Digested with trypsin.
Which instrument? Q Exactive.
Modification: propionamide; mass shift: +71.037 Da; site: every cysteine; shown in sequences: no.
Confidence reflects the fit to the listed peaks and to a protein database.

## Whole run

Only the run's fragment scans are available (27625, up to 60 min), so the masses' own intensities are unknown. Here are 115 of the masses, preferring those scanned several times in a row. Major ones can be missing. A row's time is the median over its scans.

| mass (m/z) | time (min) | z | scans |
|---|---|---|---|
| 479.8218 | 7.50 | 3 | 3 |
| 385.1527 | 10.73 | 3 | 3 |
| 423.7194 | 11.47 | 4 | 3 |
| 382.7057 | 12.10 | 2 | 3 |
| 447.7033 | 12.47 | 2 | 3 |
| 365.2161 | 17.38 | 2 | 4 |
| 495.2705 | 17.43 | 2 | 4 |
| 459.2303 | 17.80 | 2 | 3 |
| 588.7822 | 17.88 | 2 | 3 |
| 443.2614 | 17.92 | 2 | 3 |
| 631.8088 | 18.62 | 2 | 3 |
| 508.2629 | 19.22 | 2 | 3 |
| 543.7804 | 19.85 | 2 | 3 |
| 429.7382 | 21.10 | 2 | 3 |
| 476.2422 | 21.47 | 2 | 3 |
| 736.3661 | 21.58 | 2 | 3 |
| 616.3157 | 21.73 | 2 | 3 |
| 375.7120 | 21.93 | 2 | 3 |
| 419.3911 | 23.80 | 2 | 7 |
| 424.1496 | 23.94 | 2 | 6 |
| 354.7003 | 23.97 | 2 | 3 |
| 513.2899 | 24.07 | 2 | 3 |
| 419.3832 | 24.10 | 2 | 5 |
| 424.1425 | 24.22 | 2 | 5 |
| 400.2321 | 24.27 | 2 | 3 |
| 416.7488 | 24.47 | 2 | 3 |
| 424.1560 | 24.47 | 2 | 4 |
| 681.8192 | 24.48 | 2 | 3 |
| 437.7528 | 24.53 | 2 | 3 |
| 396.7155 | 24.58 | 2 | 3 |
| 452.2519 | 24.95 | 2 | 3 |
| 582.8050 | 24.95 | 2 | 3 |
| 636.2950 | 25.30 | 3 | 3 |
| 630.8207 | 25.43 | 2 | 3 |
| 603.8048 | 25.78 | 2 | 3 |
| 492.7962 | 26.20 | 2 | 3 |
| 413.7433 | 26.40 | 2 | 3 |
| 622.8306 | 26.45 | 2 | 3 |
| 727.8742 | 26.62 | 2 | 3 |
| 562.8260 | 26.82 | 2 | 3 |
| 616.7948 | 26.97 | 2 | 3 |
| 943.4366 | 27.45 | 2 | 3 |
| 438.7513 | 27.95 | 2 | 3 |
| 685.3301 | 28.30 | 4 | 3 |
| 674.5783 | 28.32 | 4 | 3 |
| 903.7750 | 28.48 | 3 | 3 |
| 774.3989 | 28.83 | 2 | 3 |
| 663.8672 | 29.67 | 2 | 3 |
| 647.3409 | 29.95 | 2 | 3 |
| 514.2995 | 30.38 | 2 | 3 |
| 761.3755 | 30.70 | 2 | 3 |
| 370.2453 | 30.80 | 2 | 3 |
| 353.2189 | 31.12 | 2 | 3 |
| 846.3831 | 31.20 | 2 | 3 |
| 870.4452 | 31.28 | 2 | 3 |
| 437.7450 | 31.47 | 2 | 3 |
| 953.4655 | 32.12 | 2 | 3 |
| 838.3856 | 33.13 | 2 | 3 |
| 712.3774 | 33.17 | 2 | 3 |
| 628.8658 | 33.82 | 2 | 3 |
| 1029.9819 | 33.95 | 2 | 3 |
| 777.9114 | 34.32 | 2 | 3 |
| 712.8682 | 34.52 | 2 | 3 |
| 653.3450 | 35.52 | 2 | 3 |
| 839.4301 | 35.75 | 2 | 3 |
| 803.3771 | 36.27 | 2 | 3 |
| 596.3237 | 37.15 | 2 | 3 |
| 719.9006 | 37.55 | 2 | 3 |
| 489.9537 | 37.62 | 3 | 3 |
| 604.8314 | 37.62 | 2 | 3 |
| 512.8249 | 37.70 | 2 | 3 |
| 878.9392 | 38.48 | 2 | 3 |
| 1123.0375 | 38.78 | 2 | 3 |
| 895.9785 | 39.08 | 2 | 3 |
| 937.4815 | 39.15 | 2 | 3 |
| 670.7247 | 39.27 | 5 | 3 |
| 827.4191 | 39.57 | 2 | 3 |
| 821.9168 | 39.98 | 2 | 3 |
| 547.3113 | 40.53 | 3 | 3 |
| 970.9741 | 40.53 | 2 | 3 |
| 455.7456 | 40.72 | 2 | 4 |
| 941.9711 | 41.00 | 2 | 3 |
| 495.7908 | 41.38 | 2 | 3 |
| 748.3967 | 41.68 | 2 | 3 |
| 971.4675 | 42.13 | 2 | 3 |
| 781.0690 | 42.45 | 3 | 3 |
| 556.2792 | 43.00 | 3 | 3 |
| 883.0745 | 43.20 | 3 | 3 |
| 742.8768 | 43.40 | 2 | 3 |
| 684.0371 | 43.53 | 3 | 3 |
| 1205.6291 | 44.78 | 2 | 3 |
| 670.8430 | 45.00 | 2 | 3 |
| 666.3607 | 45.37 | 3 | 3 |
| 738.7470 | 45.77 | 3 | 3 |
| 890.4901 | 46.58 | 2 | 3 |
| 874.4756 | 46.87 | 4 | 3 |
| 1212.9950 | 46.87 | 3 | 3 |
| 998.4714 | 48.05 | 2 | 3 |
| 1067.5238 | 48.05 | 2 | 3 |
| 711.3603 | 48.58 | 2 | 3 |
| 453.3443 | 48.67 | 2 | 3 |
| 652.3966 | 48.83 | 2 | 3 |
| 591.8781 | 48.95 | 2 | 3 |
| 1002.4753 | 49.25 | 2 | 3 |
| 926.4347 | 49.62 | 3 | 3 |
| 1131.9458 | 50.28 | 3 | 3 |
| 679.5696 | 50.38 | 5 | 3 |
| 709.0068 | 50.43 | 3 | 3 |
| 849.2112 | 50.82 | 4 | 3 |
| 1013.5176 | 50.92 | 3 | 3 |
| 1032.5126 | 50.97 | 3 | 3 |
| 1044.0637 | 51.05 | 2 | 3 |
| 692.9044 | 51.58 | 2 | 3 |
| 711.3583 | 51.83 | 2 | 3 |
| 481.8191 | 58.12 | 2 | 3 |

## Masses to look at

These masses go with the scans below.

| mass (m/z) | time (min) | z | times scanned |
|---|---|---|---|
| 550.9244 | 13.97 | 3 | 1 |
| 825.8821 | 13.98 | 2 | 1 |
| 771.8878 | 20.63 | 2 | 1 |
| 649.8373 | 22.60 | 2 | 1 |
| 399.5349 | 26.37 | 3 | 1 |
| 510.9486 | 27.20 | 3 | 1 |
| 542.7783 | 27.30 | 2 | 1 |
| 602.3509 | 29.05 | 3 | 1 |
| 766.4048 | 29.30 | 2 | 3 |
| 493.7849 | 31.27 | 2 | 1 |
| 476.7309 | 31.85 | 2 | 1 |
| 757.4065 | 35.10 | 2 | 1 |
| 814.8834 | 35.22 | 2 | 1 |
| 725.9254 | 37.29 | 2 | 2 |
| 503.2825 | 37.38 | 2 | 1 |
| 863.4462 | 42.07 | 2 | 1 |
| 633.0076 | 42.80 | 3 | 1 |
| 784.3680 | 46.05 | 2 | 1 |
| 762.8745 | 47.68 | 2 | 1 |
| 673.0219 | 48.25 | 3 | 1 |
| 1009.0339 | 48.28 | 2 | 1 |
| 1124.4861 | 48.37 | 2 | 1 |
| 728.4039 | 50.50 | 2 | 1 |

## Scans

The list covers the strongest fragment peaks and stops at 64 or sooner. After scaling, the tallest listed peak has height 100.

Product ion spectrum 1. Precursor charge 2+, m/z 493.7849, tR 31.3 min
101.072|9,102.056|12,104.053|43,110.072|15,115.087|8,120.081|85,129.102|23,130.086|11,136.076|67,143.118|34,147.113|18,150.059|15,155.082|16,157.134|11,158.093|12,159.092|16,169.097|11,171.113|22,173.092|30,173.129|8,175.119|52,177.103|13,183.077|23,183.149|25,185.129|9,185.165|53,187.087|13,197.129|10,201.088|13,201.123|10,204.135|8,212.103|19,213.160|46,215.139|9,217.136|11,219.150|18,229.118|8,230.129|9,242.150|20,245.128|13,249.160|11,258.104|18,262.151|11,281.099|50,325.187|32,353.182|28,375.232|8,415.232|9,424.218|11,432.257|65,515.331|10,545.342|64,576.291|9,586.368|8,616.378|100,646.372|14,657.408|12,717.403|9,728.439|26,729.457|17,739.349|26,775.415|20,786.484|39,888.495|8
Assignment: EAGLALGLSR, probability 99%
Interpreted peaks:
616.38,y6
432.26,y4
545.34,y5
175.12,y1
786.48,y8
173.09,a2
353.18,b4-H2O
183.08,b2-H2O
242.15,AGL internal
729.46,y7
201.09,b2
245.13,y2-NH3
102.06,a1
158.09,y1-NH3
262.15,y2
424.22,b5-H2O
415.23,y4-NH3
375.23,y3

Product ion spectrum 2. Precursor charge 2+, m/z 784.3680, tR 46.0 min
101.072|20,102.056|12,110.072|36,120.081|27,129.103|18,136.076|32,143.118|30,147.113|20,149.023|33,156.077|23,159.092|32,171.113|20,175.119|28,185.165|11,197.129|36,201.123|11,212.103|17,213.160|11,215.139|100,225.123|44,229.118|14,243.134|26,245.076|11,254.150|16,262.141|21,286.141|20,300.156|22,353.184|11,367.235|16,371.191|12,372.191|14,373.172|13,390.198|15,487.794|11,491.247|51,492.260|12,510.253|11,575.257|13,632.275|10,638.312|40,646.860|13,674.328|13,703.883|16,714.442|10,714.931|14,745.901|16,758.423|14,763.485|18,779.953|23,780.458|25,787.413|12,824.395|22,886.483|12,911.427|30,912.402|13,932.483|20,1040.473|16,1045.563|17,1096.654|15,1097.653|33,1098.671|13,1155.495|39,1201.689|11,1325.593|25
Assignment: ELGLDESWFTQDK, probability 99%
Interpreted peaks:
215.14,a2
491.25,y4
225.12,b2-H2O
638.31,y5
1155.50,y9
159.09,Imm-W
143.12,LG-CO internal
911.43,y7
120.08,Imm-F
243.13,b2
1325.59,y11
824.40,y6
300.16,b3
262.14,y2
171.11,LG internal
101.07,Imm-Q
147.11,y1
286.14,GLD internal
129.10,y1-H2O
1040.47,y8
390.20,y3
229.12,LD internal
372.19,y3-H2O
373.17,y3-NH3
912.40,b8-H2O
102.06,a1
510.25,b5-H2O
245.08,DE internal
201.12,LD-CO internal

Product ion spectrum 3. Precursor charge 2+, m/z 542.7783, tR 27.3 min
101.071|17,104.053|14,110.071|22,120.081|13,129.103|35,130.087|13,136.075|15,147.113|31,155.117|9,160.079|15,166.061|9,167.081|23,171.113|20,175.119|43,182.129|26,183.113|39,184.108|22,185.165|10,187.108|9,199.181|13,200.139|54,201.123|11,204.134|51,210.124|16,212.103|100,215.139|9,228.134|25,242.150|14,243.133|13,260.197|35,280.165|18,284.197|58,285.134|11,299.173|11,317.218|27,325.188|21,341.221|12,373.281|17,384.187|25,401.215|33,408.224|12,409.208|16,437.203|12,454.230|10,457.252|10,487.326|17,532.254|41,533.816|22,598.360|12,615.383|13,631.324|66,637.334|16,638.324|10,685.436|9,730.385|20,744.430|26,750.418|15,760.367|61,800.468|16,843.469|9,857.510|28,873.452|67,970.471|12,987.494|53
Assignment: PNLEVMPER, probability 99%
Interpreted peaks:
212.10,b2
873.45,y7
631.32,y5
760.37,y6
987.49,y8
175.12,y1
532.25,y4
401.22,y3
384.19,y3-NH3
184.11,a2
325.19,b3
104.05,Imm-M
970.47,y8-NH3
437.20,b4-NH3
454.23,b4

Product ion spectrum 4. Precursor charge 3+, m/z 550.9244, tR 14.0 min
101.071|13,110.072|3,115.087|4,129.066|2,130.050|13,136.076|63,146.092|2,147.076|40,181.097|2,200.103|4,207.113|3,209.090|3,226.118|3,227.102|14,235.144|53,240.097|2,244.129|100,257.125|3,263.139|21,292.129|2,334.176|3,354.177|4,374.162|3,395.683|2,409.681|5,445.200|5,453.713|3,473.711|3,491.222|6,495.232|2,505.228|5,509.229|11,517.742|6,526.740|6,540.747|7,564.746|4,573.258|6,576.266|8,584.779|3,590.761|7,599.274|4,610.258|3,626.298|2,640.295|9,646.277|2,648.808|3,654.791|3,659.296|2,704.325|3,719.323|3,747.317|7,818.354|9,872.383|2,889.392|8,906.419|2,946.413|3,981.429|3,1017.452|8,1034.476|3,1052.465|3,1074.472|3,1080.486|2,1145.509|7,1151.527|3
Assignment: VYAGTEHNHAAQQPQ, probability 99%
Interpreted peaks:
244.13,y2
136.08,Imm-Y
235.14,a2
147.08,y1
263.14,b2
227.10,y2-NH3
101.07,Imm-Q
130.05,y1-NH3
640.30,b12++
576.27,b11++
540.75,b10++
505.23,b9++
200.10,AQ internal
354.18,y3-H2O
257.13,QQ internal
704.33,b13++
226.12,y2-H2O
1151.53,b11
334.18,b3
110.07,Imm-H
129.07,y1-H2O
872.38,b8
292.13,YAG internal
659.30,y12++
1080.49,b10

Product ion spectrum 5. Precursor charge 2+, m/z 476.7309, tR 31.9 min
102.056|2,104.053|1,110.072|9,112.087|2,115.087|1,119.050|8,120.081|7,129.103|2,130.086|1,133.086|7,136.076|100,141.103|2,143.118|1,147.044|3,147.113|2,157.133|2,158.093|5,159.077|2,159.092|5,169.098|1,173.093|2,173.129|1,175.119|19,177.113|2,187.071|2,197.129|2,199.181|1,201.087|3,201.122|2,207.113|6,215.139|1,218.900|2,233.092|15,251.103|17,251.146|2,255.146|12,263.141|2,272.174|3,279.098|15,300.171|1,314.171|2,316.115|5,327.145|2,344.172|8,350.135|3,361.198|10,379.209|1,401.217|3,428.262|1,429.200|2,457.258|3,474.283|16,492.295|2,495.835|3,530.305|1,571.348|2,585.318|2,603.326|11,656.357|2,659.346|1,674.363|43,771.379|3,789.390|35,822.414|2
Assignment: YDAELWR, probability 99%
Interpreted peaks:
136.08,Imm-Y
674.36,y5
789.39,y6
175.12,y1
251.10,a2
474.28,y3
279.10,b2
603.33,y4
361.20,y2
344.17,y2-NH3
159.09,Imm-W
158.09,y1-NH3
316.12,DAE internal
272.17,LW-CO internal
771.38,y6-H2O
201.09,AE internal
457.26,y3-NH3
350.14,b3
585.32,y4-H2O
187.07,DA internal
173.09,AE-CO internal
102.06,Imm-E
112.09,Imm-R-NH3
159.08,DA-CO internal
314.17,AEL internal
429.20,DAEL internal
656.36,y5-H2O
300.17,LW internal

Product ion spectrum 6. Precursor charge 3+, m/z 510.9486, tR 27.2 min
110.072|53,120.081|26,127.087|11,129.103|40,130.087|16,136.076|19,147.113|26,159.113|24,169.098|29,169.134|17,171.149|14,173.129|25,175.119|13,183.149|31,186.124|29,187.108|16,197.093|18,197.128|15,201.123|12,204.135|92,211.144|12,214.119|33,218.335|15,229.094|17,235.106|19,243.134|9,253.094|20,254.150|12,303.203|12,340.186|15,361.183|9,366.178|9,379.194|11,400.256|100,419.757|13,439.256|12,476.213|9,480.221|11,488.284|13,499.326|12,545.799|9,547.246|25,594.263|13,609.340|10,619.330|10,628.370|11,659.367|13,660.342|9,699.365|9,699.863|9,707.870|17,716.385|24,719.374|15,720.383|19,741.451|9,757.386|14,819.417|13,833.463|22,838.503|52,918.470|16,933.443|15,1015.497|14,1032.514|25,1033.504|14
Assignment: VNNLDHPIEVPVGK, probability 99%
Interpreted peaks:
400.26,y4
204.14,y2
110.07,Imm-H
838.50,y8
129.10,y1-H2O
214.12,b2
183.15,PI-CO internal
186.12,a2
147.11,y1
1032.51,b9
716.39,y13++
253.09,DH internal
197.09,b2-NH3
229.09,NN internal
169.13,VP-CO internal
707.87,y13-NH3++
187.11,y2-NH3
130.09,y1-NH3
340.19,PIE internal
197.13,VP internal
488.28,y9++
419.76,y8++
659.37,y12++
211.14,PI internal
439.26,PIEV internal
303.20,y3
499.33,y5
254.15,PVG internal
628.37,y6
480.22,NLDH internal
741.45,y7
545.80,y10++
243.13,IE internal
366.18,LDH internal

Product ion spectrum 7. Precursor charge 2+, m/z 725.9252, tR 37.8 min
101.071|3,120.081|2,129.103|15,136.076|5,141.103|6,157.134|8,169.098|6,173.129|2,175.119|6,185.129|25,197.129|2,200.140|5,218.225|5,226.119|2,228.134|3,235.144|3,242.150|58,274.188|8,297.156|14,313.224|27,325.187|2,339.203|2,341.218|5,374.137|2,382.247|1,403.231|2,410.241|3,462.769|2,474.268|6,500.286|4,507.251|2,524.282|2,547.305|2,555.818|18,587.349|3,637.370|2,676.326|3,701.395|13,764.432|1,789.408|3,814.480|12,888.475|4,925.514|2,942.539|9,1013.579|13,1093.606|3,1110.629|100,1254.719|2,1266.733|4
Assignment: IAGVPAQINIAEVR, probability 99%
Interpreted peaks:
1110.63,y10
242.15,b3
313.22,a4
185.13,b2
555.82,y10++
297.16,PAQ internal
701.40,y6
1013.58,y9
814.48,y7
942.54,y8
157.13,a2
274.19,y2
169.10,PA internal
474.27,y4
175.12,y1
141.10,PA-CO internal
200.14,IN-CO internal
341.22,b4
587.35,y5
228.13,IN internal
101.07,Imm-Q
410.24,PAQI internal
1093.61,y10-NH3
637.37,b7
403.23,y3
197.13,VP internal
524.28,PAQIN internal
925.51,y8-NH3
462.77,y8-H2O++
547.31,y10-NH3++
325.19,AGVP internal

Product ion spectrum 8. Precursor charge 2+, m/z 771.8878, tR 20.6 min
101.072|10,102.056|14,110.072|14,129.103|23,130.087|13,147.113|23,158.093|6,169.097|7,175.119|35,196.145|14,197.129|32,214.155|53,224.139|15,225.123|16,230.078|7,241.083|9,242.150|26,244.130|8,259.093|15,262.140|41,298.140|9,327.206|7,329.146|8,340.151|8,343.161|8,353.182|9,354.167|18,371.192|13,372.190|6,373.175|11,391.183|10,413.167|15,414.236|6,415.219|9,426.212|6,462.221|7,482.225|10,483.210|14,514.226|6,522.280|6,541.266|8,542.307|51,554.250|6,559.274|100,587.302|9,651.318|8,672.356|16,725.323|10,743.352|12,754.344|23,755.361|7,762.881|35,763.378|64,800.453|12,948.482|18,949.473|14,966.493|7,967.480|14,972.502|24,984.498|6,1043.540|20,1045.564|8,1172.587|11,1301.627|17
Assignment: QLEEAGDKLPAEDK, probability 99%
Interpreted peaks:
559.27,y5
763.38,precursor-NH3++
214.16,a2
262.14,y2
762.88,precursor-H2O++
242.15,b2
972.50,y9
129.10,y1-H2O
147.11,y1
1043.54,y10
354.17,b3-NH3
1301.63,y12
672.36,y6
225.12,b2-NH3
224.14,b2-H2O
259.09,EE internal
413.17,PAED internal
102.06,Imm-E
483.21,b4-NH3
967.48,b9-NH3
371.19,b3
130.09,y1-NH3
800.45,y7
1172.59,y11
373.18,y3-H2O
101.07,a1
391.18,y3
482.23,b4-H2O
241.08,EE-H2O internal
353.18,b3-H2O
298.14,PAE internal
244.13,y2-H2O
541.27,y5-H2O
651.32,y12++
966.49,b9-H2O
462.22,y4
169.10,PA internal
554.25,b5-NH3
414.24,GDKL internal
984.50,b9
372.19,AGDK internal

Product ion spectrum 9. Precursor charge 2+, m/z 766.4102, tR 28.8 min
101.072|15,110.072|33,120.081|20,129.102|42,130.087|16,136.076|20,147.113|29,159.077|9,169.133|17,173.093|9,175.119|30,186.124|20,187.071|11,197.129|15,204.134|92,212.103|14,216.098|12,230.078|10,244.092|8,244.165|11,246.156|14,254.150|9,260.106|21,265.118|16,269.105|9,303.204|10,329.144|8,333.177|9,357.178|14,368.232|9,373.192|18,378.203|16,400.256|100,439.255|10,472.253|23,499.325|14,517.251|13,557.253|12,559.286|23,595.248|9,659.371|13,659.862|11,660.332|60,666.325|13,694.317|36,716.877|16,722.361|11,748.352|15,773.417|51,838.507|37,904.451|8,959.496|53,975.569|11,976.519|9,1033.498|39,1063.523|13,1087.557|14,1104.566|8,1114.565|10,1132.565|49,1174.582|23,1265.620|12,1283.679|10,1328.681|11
Relative to scan 6, the neutral mass is about 0.98 Da heavier. Recurring here: that scan's y1, y2, y3, y4, y5 and y8. Moved by the same mass, divided by the ion's charge: scan 6's b9 to 1033.50, y13++ to 716.88.
Assignment: VN[+0.9840]NLDHPIEVPVGK, probability 80%; or VNN[+0.9840]LDHPIEVPVGK, probability 20%
The peaks do not settle the modification site.
Interpreted peaks for the first candidate:
400.26,y4
204.13,y2
1132.57,b10
129.10,y1-H2O
1033.50,b9
838.51,y8
694.32,b6
110.07,Imm-H
147.11,y1
186.12,y2-H2O
169.13,VP-CO internal
716.88,y13++
130.09,y1-NH3
197.13,VP internal
499.33,y5
666.33,a6
517.25,b9++
557.25,b5
1328.68,b12
975.57,y9
303.20,y3
1114.57,b10-H2O
230.08,N[+0.9840]N internal
439.26,PIEV internal
254.15,PVG internal
329.14,b3
904.45,b8
1104.57,a10

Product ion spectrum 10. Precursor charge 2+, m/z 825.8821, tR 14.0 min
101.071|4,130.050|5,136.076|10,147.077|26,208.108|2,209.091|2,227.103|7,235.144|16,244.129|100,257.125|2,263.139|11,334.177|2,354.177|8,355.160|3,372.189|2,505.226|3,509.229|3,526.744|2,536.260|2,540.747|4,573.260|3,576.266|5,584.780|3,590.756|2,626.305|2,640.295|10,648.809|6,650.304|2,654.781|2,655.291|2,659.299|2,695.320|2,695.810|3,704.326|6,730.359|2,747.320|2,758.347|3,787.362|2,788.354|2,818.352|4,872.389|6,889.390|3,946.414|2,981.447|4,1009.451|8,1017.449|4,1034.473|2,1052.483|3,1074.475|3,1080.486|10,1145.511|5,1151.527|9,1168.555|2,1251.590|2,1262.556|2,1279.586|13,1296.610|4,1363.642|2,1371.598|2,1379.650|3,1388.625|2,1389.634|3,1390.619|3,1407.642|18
Same neutral mass as scan 4, in a different charge state and at about the same time. Recurring here: scan 4's b10++, b11, b11++, b12++, b13++, y1, y2 and y12++.
Assignment: VYAGTEHNHAAQQPQ, probability 99%
Interpreted peaks:
244.13,y2
147.08,y1
1407.64,b13
235.14,a2
1279.59,b12
263.14,b2
640.30,b12++
1080.49,b10
136.08,Imm-Y
1151.53,b11
354.18,y3-H2O
1009.45,b9
227.10,y2-NH3
872.39,b8
704.33,b13++
130.05,y1-NH3
576.27,b11++
101.07,Imm-Q
540.75,b10++
1390.62,b13-NH3
758.35,b7
1379.65,a13
355.16,y3-NH3
1389.63,b13-H2O
505.23,b9++
695.81,b13-NH3++
257.13,QQ internal
695.32,b13-H2O++
659.30,y12++
1388.63,y13
334.18,b3
1262.56,b12-NH3
372.19,y3
1371.60,y13-NH3
1251.59,a12

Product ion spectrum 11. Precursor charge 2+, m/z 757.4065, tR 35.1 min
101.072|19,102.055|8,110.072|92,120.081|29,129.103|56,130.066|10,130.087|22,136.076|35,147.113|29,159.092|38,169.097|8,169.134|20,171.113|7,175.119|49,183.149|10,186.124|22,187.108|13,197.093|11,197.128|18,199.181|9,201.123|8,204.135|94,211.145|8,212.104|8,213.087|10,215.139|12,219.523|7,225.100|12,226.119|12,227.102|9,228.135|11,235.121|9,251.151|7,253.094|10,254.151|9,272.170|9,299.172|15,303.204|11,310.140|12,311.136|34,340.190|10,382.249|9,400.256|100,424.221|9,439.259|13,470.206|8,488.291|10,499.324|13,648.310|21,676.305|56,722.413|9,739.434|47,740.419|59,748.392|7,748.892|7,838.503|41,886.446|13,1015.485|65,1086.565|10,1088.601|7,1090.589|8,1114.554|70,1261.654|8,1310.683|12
Relative to scan 6, this peptide measures about 17.03 Da lighter. The peaks in common include that scan's y1, y2, y3, y4, y5, y8 and y9++. Moved by the same mass: scan 6's b2 to 197.09, b9 to 1015.49.
Assignment: VN[-17.0265]NLDHPIEVPVGK, probability 50%; or VNN[-17.0265]LDHPIEVPVGK, probability 25%
The peaks do not settle the modification site.
Interpreted peaks for the first candidate:
400.26,y4
204.14,y2
110.07,Imm-H
1114.55,b10
1015.49,b9
676.31,b6
129.10,y1-H2O
838.50,y8
311.14,b3
147.11,y1
186.12,y2-H2O
130.09,y1-NH3
648.31,a6
169.13,VP-CO internal
197.13,VP internal
886.45,b8
439.26,PIEV internal
187.11,y2-NH3
499.32,y5
225.10,DH-CO internal
1310.68,b12
228.14,NL internal
197.09,b2
303.20,y3
1086.57,a10
183.15,PI-CO internal
253.09,DH internal
488.29,y9++
424.22,b4
235.12,HP internal
254.15,PVG internal
102.06,Imm-E
1090.59,y10
169.10,a2
211.15,PI internal
748.89,precursor-NH3++
748.39,precursor-H2O++

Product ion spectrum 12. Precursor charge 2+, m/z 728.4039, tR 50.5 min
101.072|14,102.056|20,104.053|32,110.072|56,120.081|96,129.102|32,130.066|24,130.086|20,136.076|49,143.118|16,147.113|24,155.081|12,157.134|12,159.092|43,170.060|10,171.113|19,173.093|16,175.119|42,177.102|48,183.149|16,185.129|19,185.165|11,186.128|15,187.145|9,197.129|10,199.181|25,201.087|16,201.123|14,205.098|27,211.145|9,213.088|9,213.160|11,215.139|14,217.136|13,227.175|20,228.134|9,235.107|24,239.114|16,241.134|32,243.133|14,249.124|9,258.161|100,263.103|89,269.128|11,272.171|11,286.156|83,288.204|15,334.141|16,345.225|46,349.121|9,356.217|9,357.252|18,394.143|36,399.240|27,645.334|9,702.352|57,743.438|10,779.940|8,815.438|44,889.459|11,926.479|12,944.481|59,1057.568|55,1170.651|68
Assignment: WVLIELGANDGLR, probability 99%
Interpreted peaks:
258.16,a2
286.16,b2
1170.65,y11
944.48,y9
702.35,y7
1057.57,y10
345.23,y3
815.44,y8
159.09,Imm-W
175.12,y1
399.24,b3
102.06,Imm-E
288.20,y2
926.48,y9-H2O
356.22,LIE internal
645.33,y6

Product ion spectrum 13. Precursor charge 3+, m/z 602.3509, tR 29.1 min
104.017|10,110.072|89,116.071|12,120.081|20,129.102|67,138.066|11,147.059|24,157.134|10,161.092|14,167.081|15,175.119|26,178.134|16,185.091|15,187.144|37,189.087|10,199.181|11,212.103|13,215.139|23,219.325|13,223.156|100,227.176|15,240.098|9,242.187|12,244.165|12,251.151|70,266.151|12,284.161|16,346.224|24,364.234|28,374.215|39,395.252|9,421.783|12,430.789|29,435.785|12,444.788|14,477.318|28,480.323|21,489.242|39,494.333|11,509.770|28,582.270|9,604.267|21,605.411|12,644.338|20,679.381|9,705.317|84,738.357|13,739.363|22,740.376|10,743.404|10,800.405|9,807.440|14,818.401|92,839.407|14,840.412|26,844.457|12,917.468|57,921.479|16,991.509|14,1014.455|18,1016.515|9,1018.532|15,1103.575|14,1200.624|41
Assignment: HILLKPSVVLTDDQAR, probability 99%
Interpreted peaks:
223.16,a2
818.40,y7
110.07,Imm-H
705.32,y6
251.15,b2
917.47,y8
1200.62,y11
374.22,y3
489.24,y4
187.14,LT-CO internal
364.23,b3
477.32,b4
175.12,y1
346.22,b3-H2O
215.14,LT internal
604.27,y5
284.16,PSV internal
227.18,IL internal
185.09,PS internal
167.08,PS-H2O internal
444.79,b8++
1103.58,y10
242.19,LK internal
435.79,b8-H2O++
266.15,PSV-H2O internal
605.41,b5
199.18,IL-CO internal
395.25,b7++

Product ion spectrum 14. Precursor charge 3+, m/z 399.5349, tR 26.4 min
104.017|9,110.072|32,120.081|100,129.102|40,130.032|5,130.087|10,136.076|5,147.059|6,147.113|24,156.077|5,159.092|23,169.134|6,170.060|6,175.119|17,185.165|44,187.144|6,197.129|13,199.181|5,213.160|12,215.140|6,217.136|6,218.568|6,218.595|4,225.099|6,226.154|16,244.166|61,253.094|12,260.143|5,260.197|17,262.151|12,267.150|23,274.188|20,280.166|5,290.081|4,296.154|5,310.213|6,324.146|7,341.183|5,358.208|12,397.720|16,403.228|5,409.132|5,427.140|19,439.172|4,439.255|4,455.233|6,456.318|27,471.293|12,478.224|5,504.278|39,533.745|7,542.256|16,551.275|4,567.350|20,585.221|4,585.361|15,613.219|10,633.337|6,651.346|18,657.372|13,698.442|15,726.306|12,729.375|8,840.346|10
Assignment: LCDHWLNPK, probability 99%
Interpreted peaks:
244.17,y2
129.10,y1-H2O
110.07,Imm-H
147.11,y1
159.09,Imm-W
427.14,CDH internal
397.72,y6++
226.15,y2-H2O
542.26,y8++
657.37,y5
471.29,y4
358.21,y3
726.31,b5
613.22,CDHW internal
130.09,y1-NH3
533.75,y8-NH3++
455.23,y7++
341.18,y3-NH3
260.14,a2
439.17,DHW internal
551.28,HWLN internal

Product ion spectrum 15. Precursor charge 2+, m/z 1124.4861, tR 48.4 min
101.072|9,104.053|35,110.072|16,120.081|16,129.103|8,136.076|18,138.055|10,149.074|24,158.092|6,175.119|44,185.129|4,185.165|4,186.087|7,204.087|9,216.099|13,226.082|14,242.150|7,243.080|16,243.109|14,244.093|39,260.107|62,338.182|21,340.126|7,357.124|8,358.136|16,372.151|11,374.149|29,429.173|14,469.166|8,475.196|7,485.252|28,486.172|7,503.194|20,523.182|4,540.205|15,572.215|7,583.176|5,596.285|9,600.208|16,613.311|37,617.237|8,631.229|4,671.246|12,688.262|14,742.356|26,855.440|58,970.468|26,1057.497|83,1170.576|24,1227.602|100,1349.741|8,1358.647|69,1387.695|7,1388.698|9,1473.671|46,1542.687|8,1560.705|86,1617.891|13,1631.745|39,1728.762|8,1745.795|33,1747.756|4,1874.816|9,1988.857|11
Assignment: MQNENASDMGLSDLEQFYR, probability 99%
Interpreted peaks:
1227.60,y10
1560.71,y13
1057.50,y8
1358.65,y11
260.11,b2
855.44,y6
1473.67,y12
175.12,y1
244.09,NE internal
1631.75,y14
613.31,y4
104.05,Imm-M
1745.80,y15
374.15,b3
485.25,y3
742.36,y5
970.47,y7
1170.58,y9
338.18,y2
503.19,b4
136.08,Imm-Y
358.14,NEN internal
243.08,b2-NH3
600.21,b5-NH3
120.08,Imm-F
226.08,NE-H2O internal
429.17,NENA internal
243.11,QN internal
216.10,NE-CO internal
671.25,b6-NH3
372.15,QNE internal
1988.86,y17
1874.82,y16
596.29,y4-NH3
101.07,Imm-Q
1542.69,y13-H2O
1728.76,y15-NH3
617.24,b5
357.12,b3-NH3
186.09,NA internal
340.13,NEN-H2O internal
486.17,b4-NH3
475.20,a4
158.09,y1-NH3

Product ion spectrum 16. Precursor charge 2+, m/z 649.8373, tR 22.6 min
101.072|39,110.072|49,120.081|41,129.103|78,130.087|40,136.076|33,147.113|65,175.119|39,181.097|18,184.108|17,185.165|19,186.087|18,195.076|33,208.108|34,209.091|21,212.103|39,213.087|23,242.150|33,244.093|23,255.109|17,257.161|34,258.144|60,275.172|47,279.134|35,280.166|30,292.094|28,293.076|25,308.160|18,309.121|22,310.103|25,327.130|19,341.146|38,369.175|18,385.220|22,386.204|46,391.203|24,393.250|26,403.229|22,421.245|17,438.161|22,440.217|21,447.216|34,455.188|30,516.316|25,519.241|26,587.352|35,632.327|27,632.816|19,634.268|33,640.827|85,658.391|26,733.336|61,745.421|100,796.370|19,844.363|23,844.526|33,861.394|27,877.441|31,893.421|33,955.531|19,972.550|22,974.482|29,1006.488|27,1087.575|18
Assignment: NPDQVSAALQQK, probability 99%
Interpreted peaks:
745.42,y7
129.10,y1-H2O
147.11,y1
258.14,y2-NH3
275.17,y2
386.20,y3-NH3
130.09,y1-NH3
101.07,Imm-Q
212.10,b2
341.15,PDQ internal
587.35,y5
257.16,y2-H2O
242.15,LQ internal
195.08,b2-NH3
455.19,b4
1006.49,b10-H2O
658.39,y6
310.10,b3-NH3
516.32,y4
213.09,PD internal
244.09,DQ internal
309.12,b3-H2O
438.16,b4-NH3
972.55,y9
385.22,y3-H2O
403.23,y3
440.22,PDQV internal
327.13,b3
955.53,y9-NH3
1087.58,y10
184.11,a2

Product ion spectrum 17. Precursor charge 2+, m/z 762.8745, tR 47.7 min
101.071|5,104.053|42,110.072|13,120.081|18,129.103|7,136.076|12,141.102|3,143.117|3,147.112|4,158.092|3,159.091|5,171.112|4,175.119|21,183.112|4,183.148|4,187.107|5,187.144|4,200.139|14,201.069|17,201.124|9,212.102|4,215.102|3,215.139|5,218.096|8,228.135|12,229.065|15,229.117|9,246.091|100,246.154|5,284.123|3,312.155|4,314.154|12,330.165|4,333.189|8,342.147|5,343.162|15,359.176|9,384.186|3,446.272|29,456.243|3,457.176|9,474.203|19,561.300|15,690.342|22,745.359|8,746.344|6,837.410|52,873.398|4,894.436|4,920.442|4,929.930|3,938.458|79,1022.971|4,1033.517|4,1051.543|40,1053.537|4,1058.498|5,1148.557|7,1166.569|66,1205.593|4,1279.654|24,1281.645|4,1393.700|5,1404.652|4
Assignment: MNIDLTFEDLSAR, probability 99%
Interpreted peaks:
246.09,b2
938.46,y8
1166.57,y10
837.41,y7
104.05,Imm-M
1051.54,y9
446.27,y4
1279.65,y11
690.34,y6
175.12,y1
474.20,b4
120.08,Imm-F
561.30,y5
343.16,NID internal
229.07,b2-NH3
200.14,NI-CO internal
228.14,NI internal
201.12,LS internal
229.12,ID internal
457.18,b4-NH3
359.18,b3
218.10,a2
333.19,y3
1148.56,y10-H2O
215.14,LT internal
342.15,b3-NH3
1393.70,y12
246.15,y2
183.11,LS-H2O internal
187.14,LT-CO internal
920.44,y8-H2O
330.17,DLT internal
312.16,DLT-H2O internal
158.09,y1-NH3
456.24,NIDL internal

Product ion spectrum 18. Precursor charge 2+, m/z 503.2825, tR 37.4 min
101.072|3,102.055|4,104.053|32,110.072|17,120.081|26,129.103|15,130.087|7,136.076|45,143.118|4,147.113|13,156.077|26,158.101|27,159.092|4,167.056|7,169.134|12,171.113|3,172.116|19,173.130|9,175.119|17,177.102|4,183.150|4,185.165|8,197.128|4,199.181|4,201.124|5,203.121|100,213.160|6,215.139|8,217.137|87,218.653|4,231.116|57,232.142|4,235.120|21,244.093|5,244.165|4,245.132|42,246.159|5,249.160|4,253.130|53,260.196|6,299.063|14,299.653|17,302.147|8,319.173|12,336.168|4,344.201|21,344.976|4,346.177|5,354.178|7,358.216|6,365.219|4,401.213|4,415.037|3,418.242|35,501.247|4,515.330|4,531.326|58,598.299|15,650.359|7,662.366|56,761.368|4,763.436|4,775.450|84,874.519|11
Assignment: MVLMIVSGR, probability 99%
Interpreted peaks:
203.12,a2
217.14,LM-CO internal
775.45,y7
531.33,y5
231.12,b2
662.37,y6
245.13,LM internal
418.24,y4
104.05,Imm-M
344.20,b3
175.12,y1
319.17,y3
874.52,y8
302.15,y3-NH3
185.17,VL-CO internal
358.22,LMI internal
213.16,VL internal
401.21,y4-NH3
232.14,y2

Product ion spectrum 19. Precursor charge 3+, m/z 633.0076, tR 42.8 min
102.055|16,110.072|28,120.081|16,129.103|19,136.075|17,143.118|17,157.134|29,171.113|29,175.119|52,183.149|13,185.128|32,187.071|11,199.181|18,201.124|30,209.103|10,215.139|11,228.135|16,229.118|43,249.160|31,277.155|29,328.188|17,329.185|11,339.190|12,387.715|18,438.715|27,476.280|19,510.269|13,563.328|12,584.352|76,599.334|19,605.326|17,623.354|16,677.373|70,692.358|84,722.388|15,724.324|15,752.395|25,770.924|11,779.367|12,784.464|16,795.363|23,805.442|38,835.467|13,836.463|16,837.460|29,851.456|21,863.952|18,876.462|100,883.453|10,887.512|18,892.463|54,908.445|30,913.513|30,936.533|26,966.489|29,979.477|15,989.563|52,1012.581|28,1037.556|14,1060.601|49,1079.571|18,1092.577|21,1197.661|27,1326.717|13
Assignment: LGGETLEHAIAISETSIR, probability 99%
Interpreted peaks:
692.36,y6
892.46,y17++
989.56,y9
175.12,y1
1060.60,y10
805.44,y7
185.13,AI internal
908.45,b9
201.12,IS internal
171.11,b2
157.13,AI-CO internal
110.07,Imm-H
1197.66,y11
1092.58,b11
599.33,y11++
476.28,y4
863.95,y16++
605.33,y5
143.12,a2
228.14,b3
102.06,Imm-E
187.07,GE internal
770.92,y14++
215.14,TL internal
883.45,y17-H2O++
209.10,HA internal
Probably mixed in: HLQALNPLVESIPLAQR [z=3] - b5 563.33, y5 584.35, b6 677.37, y7 784.46, b8 887.51, y8 913.51, y9 1012.58

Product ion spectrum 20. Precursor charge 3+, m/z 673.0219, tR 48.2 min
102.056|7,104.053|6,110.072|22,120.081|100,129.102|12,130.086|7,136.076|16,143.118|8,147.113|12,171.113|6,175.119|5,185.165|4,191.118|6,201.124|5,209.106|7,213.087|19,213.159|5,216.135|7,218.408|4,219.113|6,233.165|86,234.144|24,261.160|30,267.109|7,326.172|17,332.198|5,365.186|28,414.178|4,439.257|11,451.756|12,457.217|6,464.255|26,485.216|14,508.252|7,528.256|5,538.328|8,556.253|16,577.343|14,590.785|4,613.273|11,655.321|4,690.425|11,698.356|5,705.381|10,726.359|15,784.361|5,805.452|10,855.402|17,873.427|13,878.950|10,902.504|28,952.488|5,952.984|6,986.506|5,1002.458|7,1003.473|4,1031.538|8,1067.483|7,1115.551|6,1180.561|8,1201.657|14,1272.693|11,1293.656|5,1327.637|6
Assignment: LFAFEHAGIEPDIIVMSK, probability 99%
Interpreted peaks:
120.08,Imm-F
233.17,a2
261.16,b2
902.50,y8
365.19,y3
464.26,y4
234.14,y2
110.07,Imm-H
213.09,PD internal
326.17,PDI internal
577.34,y5
485.22,AFEH internal
1201.66,y11
873.43,b8
147.11,y1
451.76,y8++
129.10,y1-H2O
690.43,y6
1272.69,y12
439.26,PDII internal
705.38,y13++
878.95,y16++
805.45,y7
1031.54,y9
538.33,PDIIV internal
143.12,GI-CO internal
102.06,Imm-E
267.11,EH internal
130.09,y1-NH3
216.14,y2-H2O
191.12,FA-CO internal
1115.55,b10
1327.64,b12
952.98,y17++ isotope
104.05,Imm-M
219.11,FA internal
171.11,GI internal
332.20,b3
986.51,b9
213.16,IV internal
952.49,y17++
655.32,b12-H2O++
185.17,IV-CO internal
414.18,FEH internal

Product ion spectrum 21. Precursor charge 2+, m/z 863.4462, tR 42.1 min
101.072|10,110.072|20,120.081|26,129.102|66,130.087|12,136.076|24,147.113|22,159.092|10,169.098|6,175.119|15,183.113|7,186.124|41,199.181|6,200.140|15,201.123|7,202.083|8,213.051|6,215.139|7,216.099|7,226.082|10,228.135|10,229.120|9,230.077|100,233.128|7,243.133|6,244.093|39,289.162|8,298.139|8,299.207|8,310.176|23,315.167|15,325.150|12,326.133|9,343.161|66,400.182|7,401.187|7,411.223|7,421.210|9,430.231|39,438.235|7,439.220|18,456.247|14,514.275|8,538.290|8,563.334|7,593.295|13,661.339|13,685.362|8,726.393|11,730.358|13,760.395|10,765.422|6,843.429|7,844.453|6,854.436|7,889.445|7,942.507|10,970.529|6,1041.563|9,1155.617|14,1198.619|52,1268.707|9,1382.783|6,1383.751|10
Assignment: DNIGKPMATLFVEYK, probability 99%
Interpreted peaks:
230.08,b2
129.10,y1-H2O
343.16,b3
1198.62,y10
186.12,GK internal
120.08,Imm-F
136.08,Imm-Y
310.18,y2
147.11,y1
439.22,y3
315.17,a3
200.14,NI-CO internal
661.34,PMATLF internal
325.15,b3-H2O
130.09,y1-NH3
228.14,NI internal
229.12,VE internal
326.13,b3-NH3
421.21,y3-H2O
538.29,y4
299.21,IGK internal
202.08,a2
685.36,y5
401.19,PMAT internal
400.18,b4
201.12,VE-CO internal
215.14,TL internal
854.44,precursor-H2O++
970.53,y8
213.05,b2-NH3

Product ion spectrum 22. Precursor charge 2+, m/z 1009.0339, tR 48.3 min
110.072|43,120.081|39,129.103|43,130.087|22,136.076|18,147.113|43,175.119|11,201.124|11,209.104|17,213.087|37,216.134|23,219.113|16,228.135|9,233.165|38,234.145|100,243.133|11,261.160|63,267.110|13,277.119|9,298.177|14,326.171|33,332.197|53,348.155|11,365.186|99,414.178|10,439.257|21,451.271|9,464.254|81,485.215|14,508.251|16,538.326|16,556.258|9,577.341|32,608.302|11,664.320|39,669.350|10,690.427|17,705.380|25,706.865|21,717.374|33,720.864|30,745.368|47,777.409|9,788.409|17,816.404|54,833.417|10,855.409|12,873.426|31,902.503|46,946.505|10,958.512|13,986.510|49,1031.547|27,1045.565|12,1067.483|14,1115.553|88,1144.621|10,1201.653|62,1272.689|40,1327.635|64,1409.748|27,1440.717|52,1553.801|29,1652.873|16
The same neutral mass as scan 20, in a different charge state and at about the same time. Shared peaks include that scan's y4, y5, y6, y8, y9, y11, y12 and y13++.
Assignment: LFAFEHAGIEPDIIVMSK, probability 99%
Interpreted peaks:
234.15,y2
365.19,y3
1115.55,b10
464.25,y4
1327.64,b12
261.16,b2
1201.65,y11
816.40,b7
332.20,b3
1440.72,b13
986.51,b9
745.37,b6
902.50,y8
147.11,y1
129.10,y1-H2O
110.07,Imm-H
1272.69,y12
664.32,b12++
120.08,Imm-F
233.17,a2
213.09,PD internal
326.17,PDI internal
717.37,a6
577.34,y5
873.43,b8
720.86,b13++
1553.80,b14
1409.75,y13
1031.55,y9
705.38,y13++
216.13,y2-H2O
130.09,y1-NH3
439.26,PDII internal
209.10,HA internal
788.41,a7
690.43,y6
1652.87,b15
538.33,PDIIV internal
219.11,FA internal
485.22,AFEH internal
267.11,EH internal
958.51,a9
855.41,b8-H2O
348.16,y3-NH3
243.13,IE internal
1144.62,y10
414.18,FEH internal
277.12,FE internal
777.41,b14++

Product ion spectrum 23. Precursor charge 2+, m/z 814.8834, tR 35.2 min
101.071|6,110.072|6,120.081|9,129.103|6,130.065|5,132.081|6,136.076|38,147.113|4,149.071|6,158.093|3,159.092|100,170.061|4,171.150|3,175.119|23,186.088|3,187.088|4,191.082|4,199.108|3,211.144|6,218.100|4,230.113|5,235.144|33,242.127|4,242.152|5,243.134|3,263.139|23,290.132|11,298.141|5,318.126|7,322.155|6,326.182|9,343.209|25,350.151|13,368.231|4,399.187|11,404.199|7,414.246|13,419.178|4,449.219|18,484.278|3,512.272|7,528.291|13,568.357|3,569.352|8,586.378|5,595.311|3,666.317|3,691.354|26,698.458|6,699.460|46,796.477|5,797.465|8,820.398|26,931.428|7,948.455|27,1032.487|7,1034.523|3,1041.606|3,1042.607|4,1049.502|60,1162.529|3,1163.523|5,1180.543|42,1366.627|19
Assignment: VYWMTQEYNAPAR, probability 99%
Interpreted peaks:
159.09,Imm-W
1049.50,y9
1180.54,y10
136.08,Imm-Y
235.14,a2
948.46,y8
691.35,y6
820.40,y7
343.21,y3
175.12,y1
263.14,b2
1366.63,y11
449.22,b3
528.29,y5
350.15,YW internal
414.25,y4
290.13,WM-CO internal
326.18,y3-NH3
318.13,WM internal
931.43,y8-NH3
101.07,Imm-Q
322.16,YW-CO internal
1163.52,y10-NH3
230.11,TQ internal
419.18,WMT internal
1162.53,y10-H2O
158.09,y1-NH3
186.09,NA internal

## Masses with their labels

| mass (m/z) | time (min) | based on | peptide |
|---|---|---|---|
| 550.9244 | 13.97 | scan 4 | VYAGTEHNHAAQQPQ |
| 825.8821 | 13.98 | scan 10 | VYAGTEHNHAAQQPQ |
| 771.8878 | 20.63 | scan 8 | QLEEAGDKLPAEDK |
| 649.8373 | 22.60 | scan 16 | NPDQVSAALQQK |
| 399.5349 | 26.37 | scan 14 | LCDHWLNPK |
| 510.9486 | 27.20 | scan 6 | VNNLDHPIEVPVGK |
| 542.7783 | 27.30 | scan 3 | PNLEVMPER |
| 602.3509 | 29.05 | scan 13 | HILLKPSVVLTDDQAR |
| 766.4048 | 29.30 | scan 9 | VN[+0.9840]NLDHPIEVPVGK (site uncertain) |
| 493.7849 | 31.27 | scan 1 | EAGLALGLSR |
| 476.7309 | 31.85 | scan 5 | YDAELWR |
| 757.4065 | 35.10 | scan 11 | VN[-17.0265]NLDHPIEVPVGK (uncertain) |
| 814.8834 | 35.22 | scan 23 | VYWMTQEYNAPAR |
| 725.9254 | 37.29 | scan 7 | IAGVPAQINIAEVR |
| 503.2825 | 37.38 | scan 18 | MVLMIVSGR |
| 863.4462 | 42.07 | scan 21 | DNIGKPMATLFVEYK |
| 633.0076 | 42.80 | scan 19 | LGGETLEHAIAISETSIR |
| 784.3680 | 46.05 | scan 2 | ELGLDESWFTQDK |
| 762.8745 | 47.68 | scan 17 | MNIDLTFEDLSAR |
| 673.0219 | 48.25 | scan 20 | LFAFEHAGIEPDIIVMSK |
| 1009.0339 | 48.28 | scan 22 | LFAFEHAGIEPDIIVMSK |
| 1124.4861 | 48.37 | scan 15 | MQNENASDMGLSDLEQFYR |
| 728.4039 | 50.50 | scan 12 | WVLIELGANDGLR |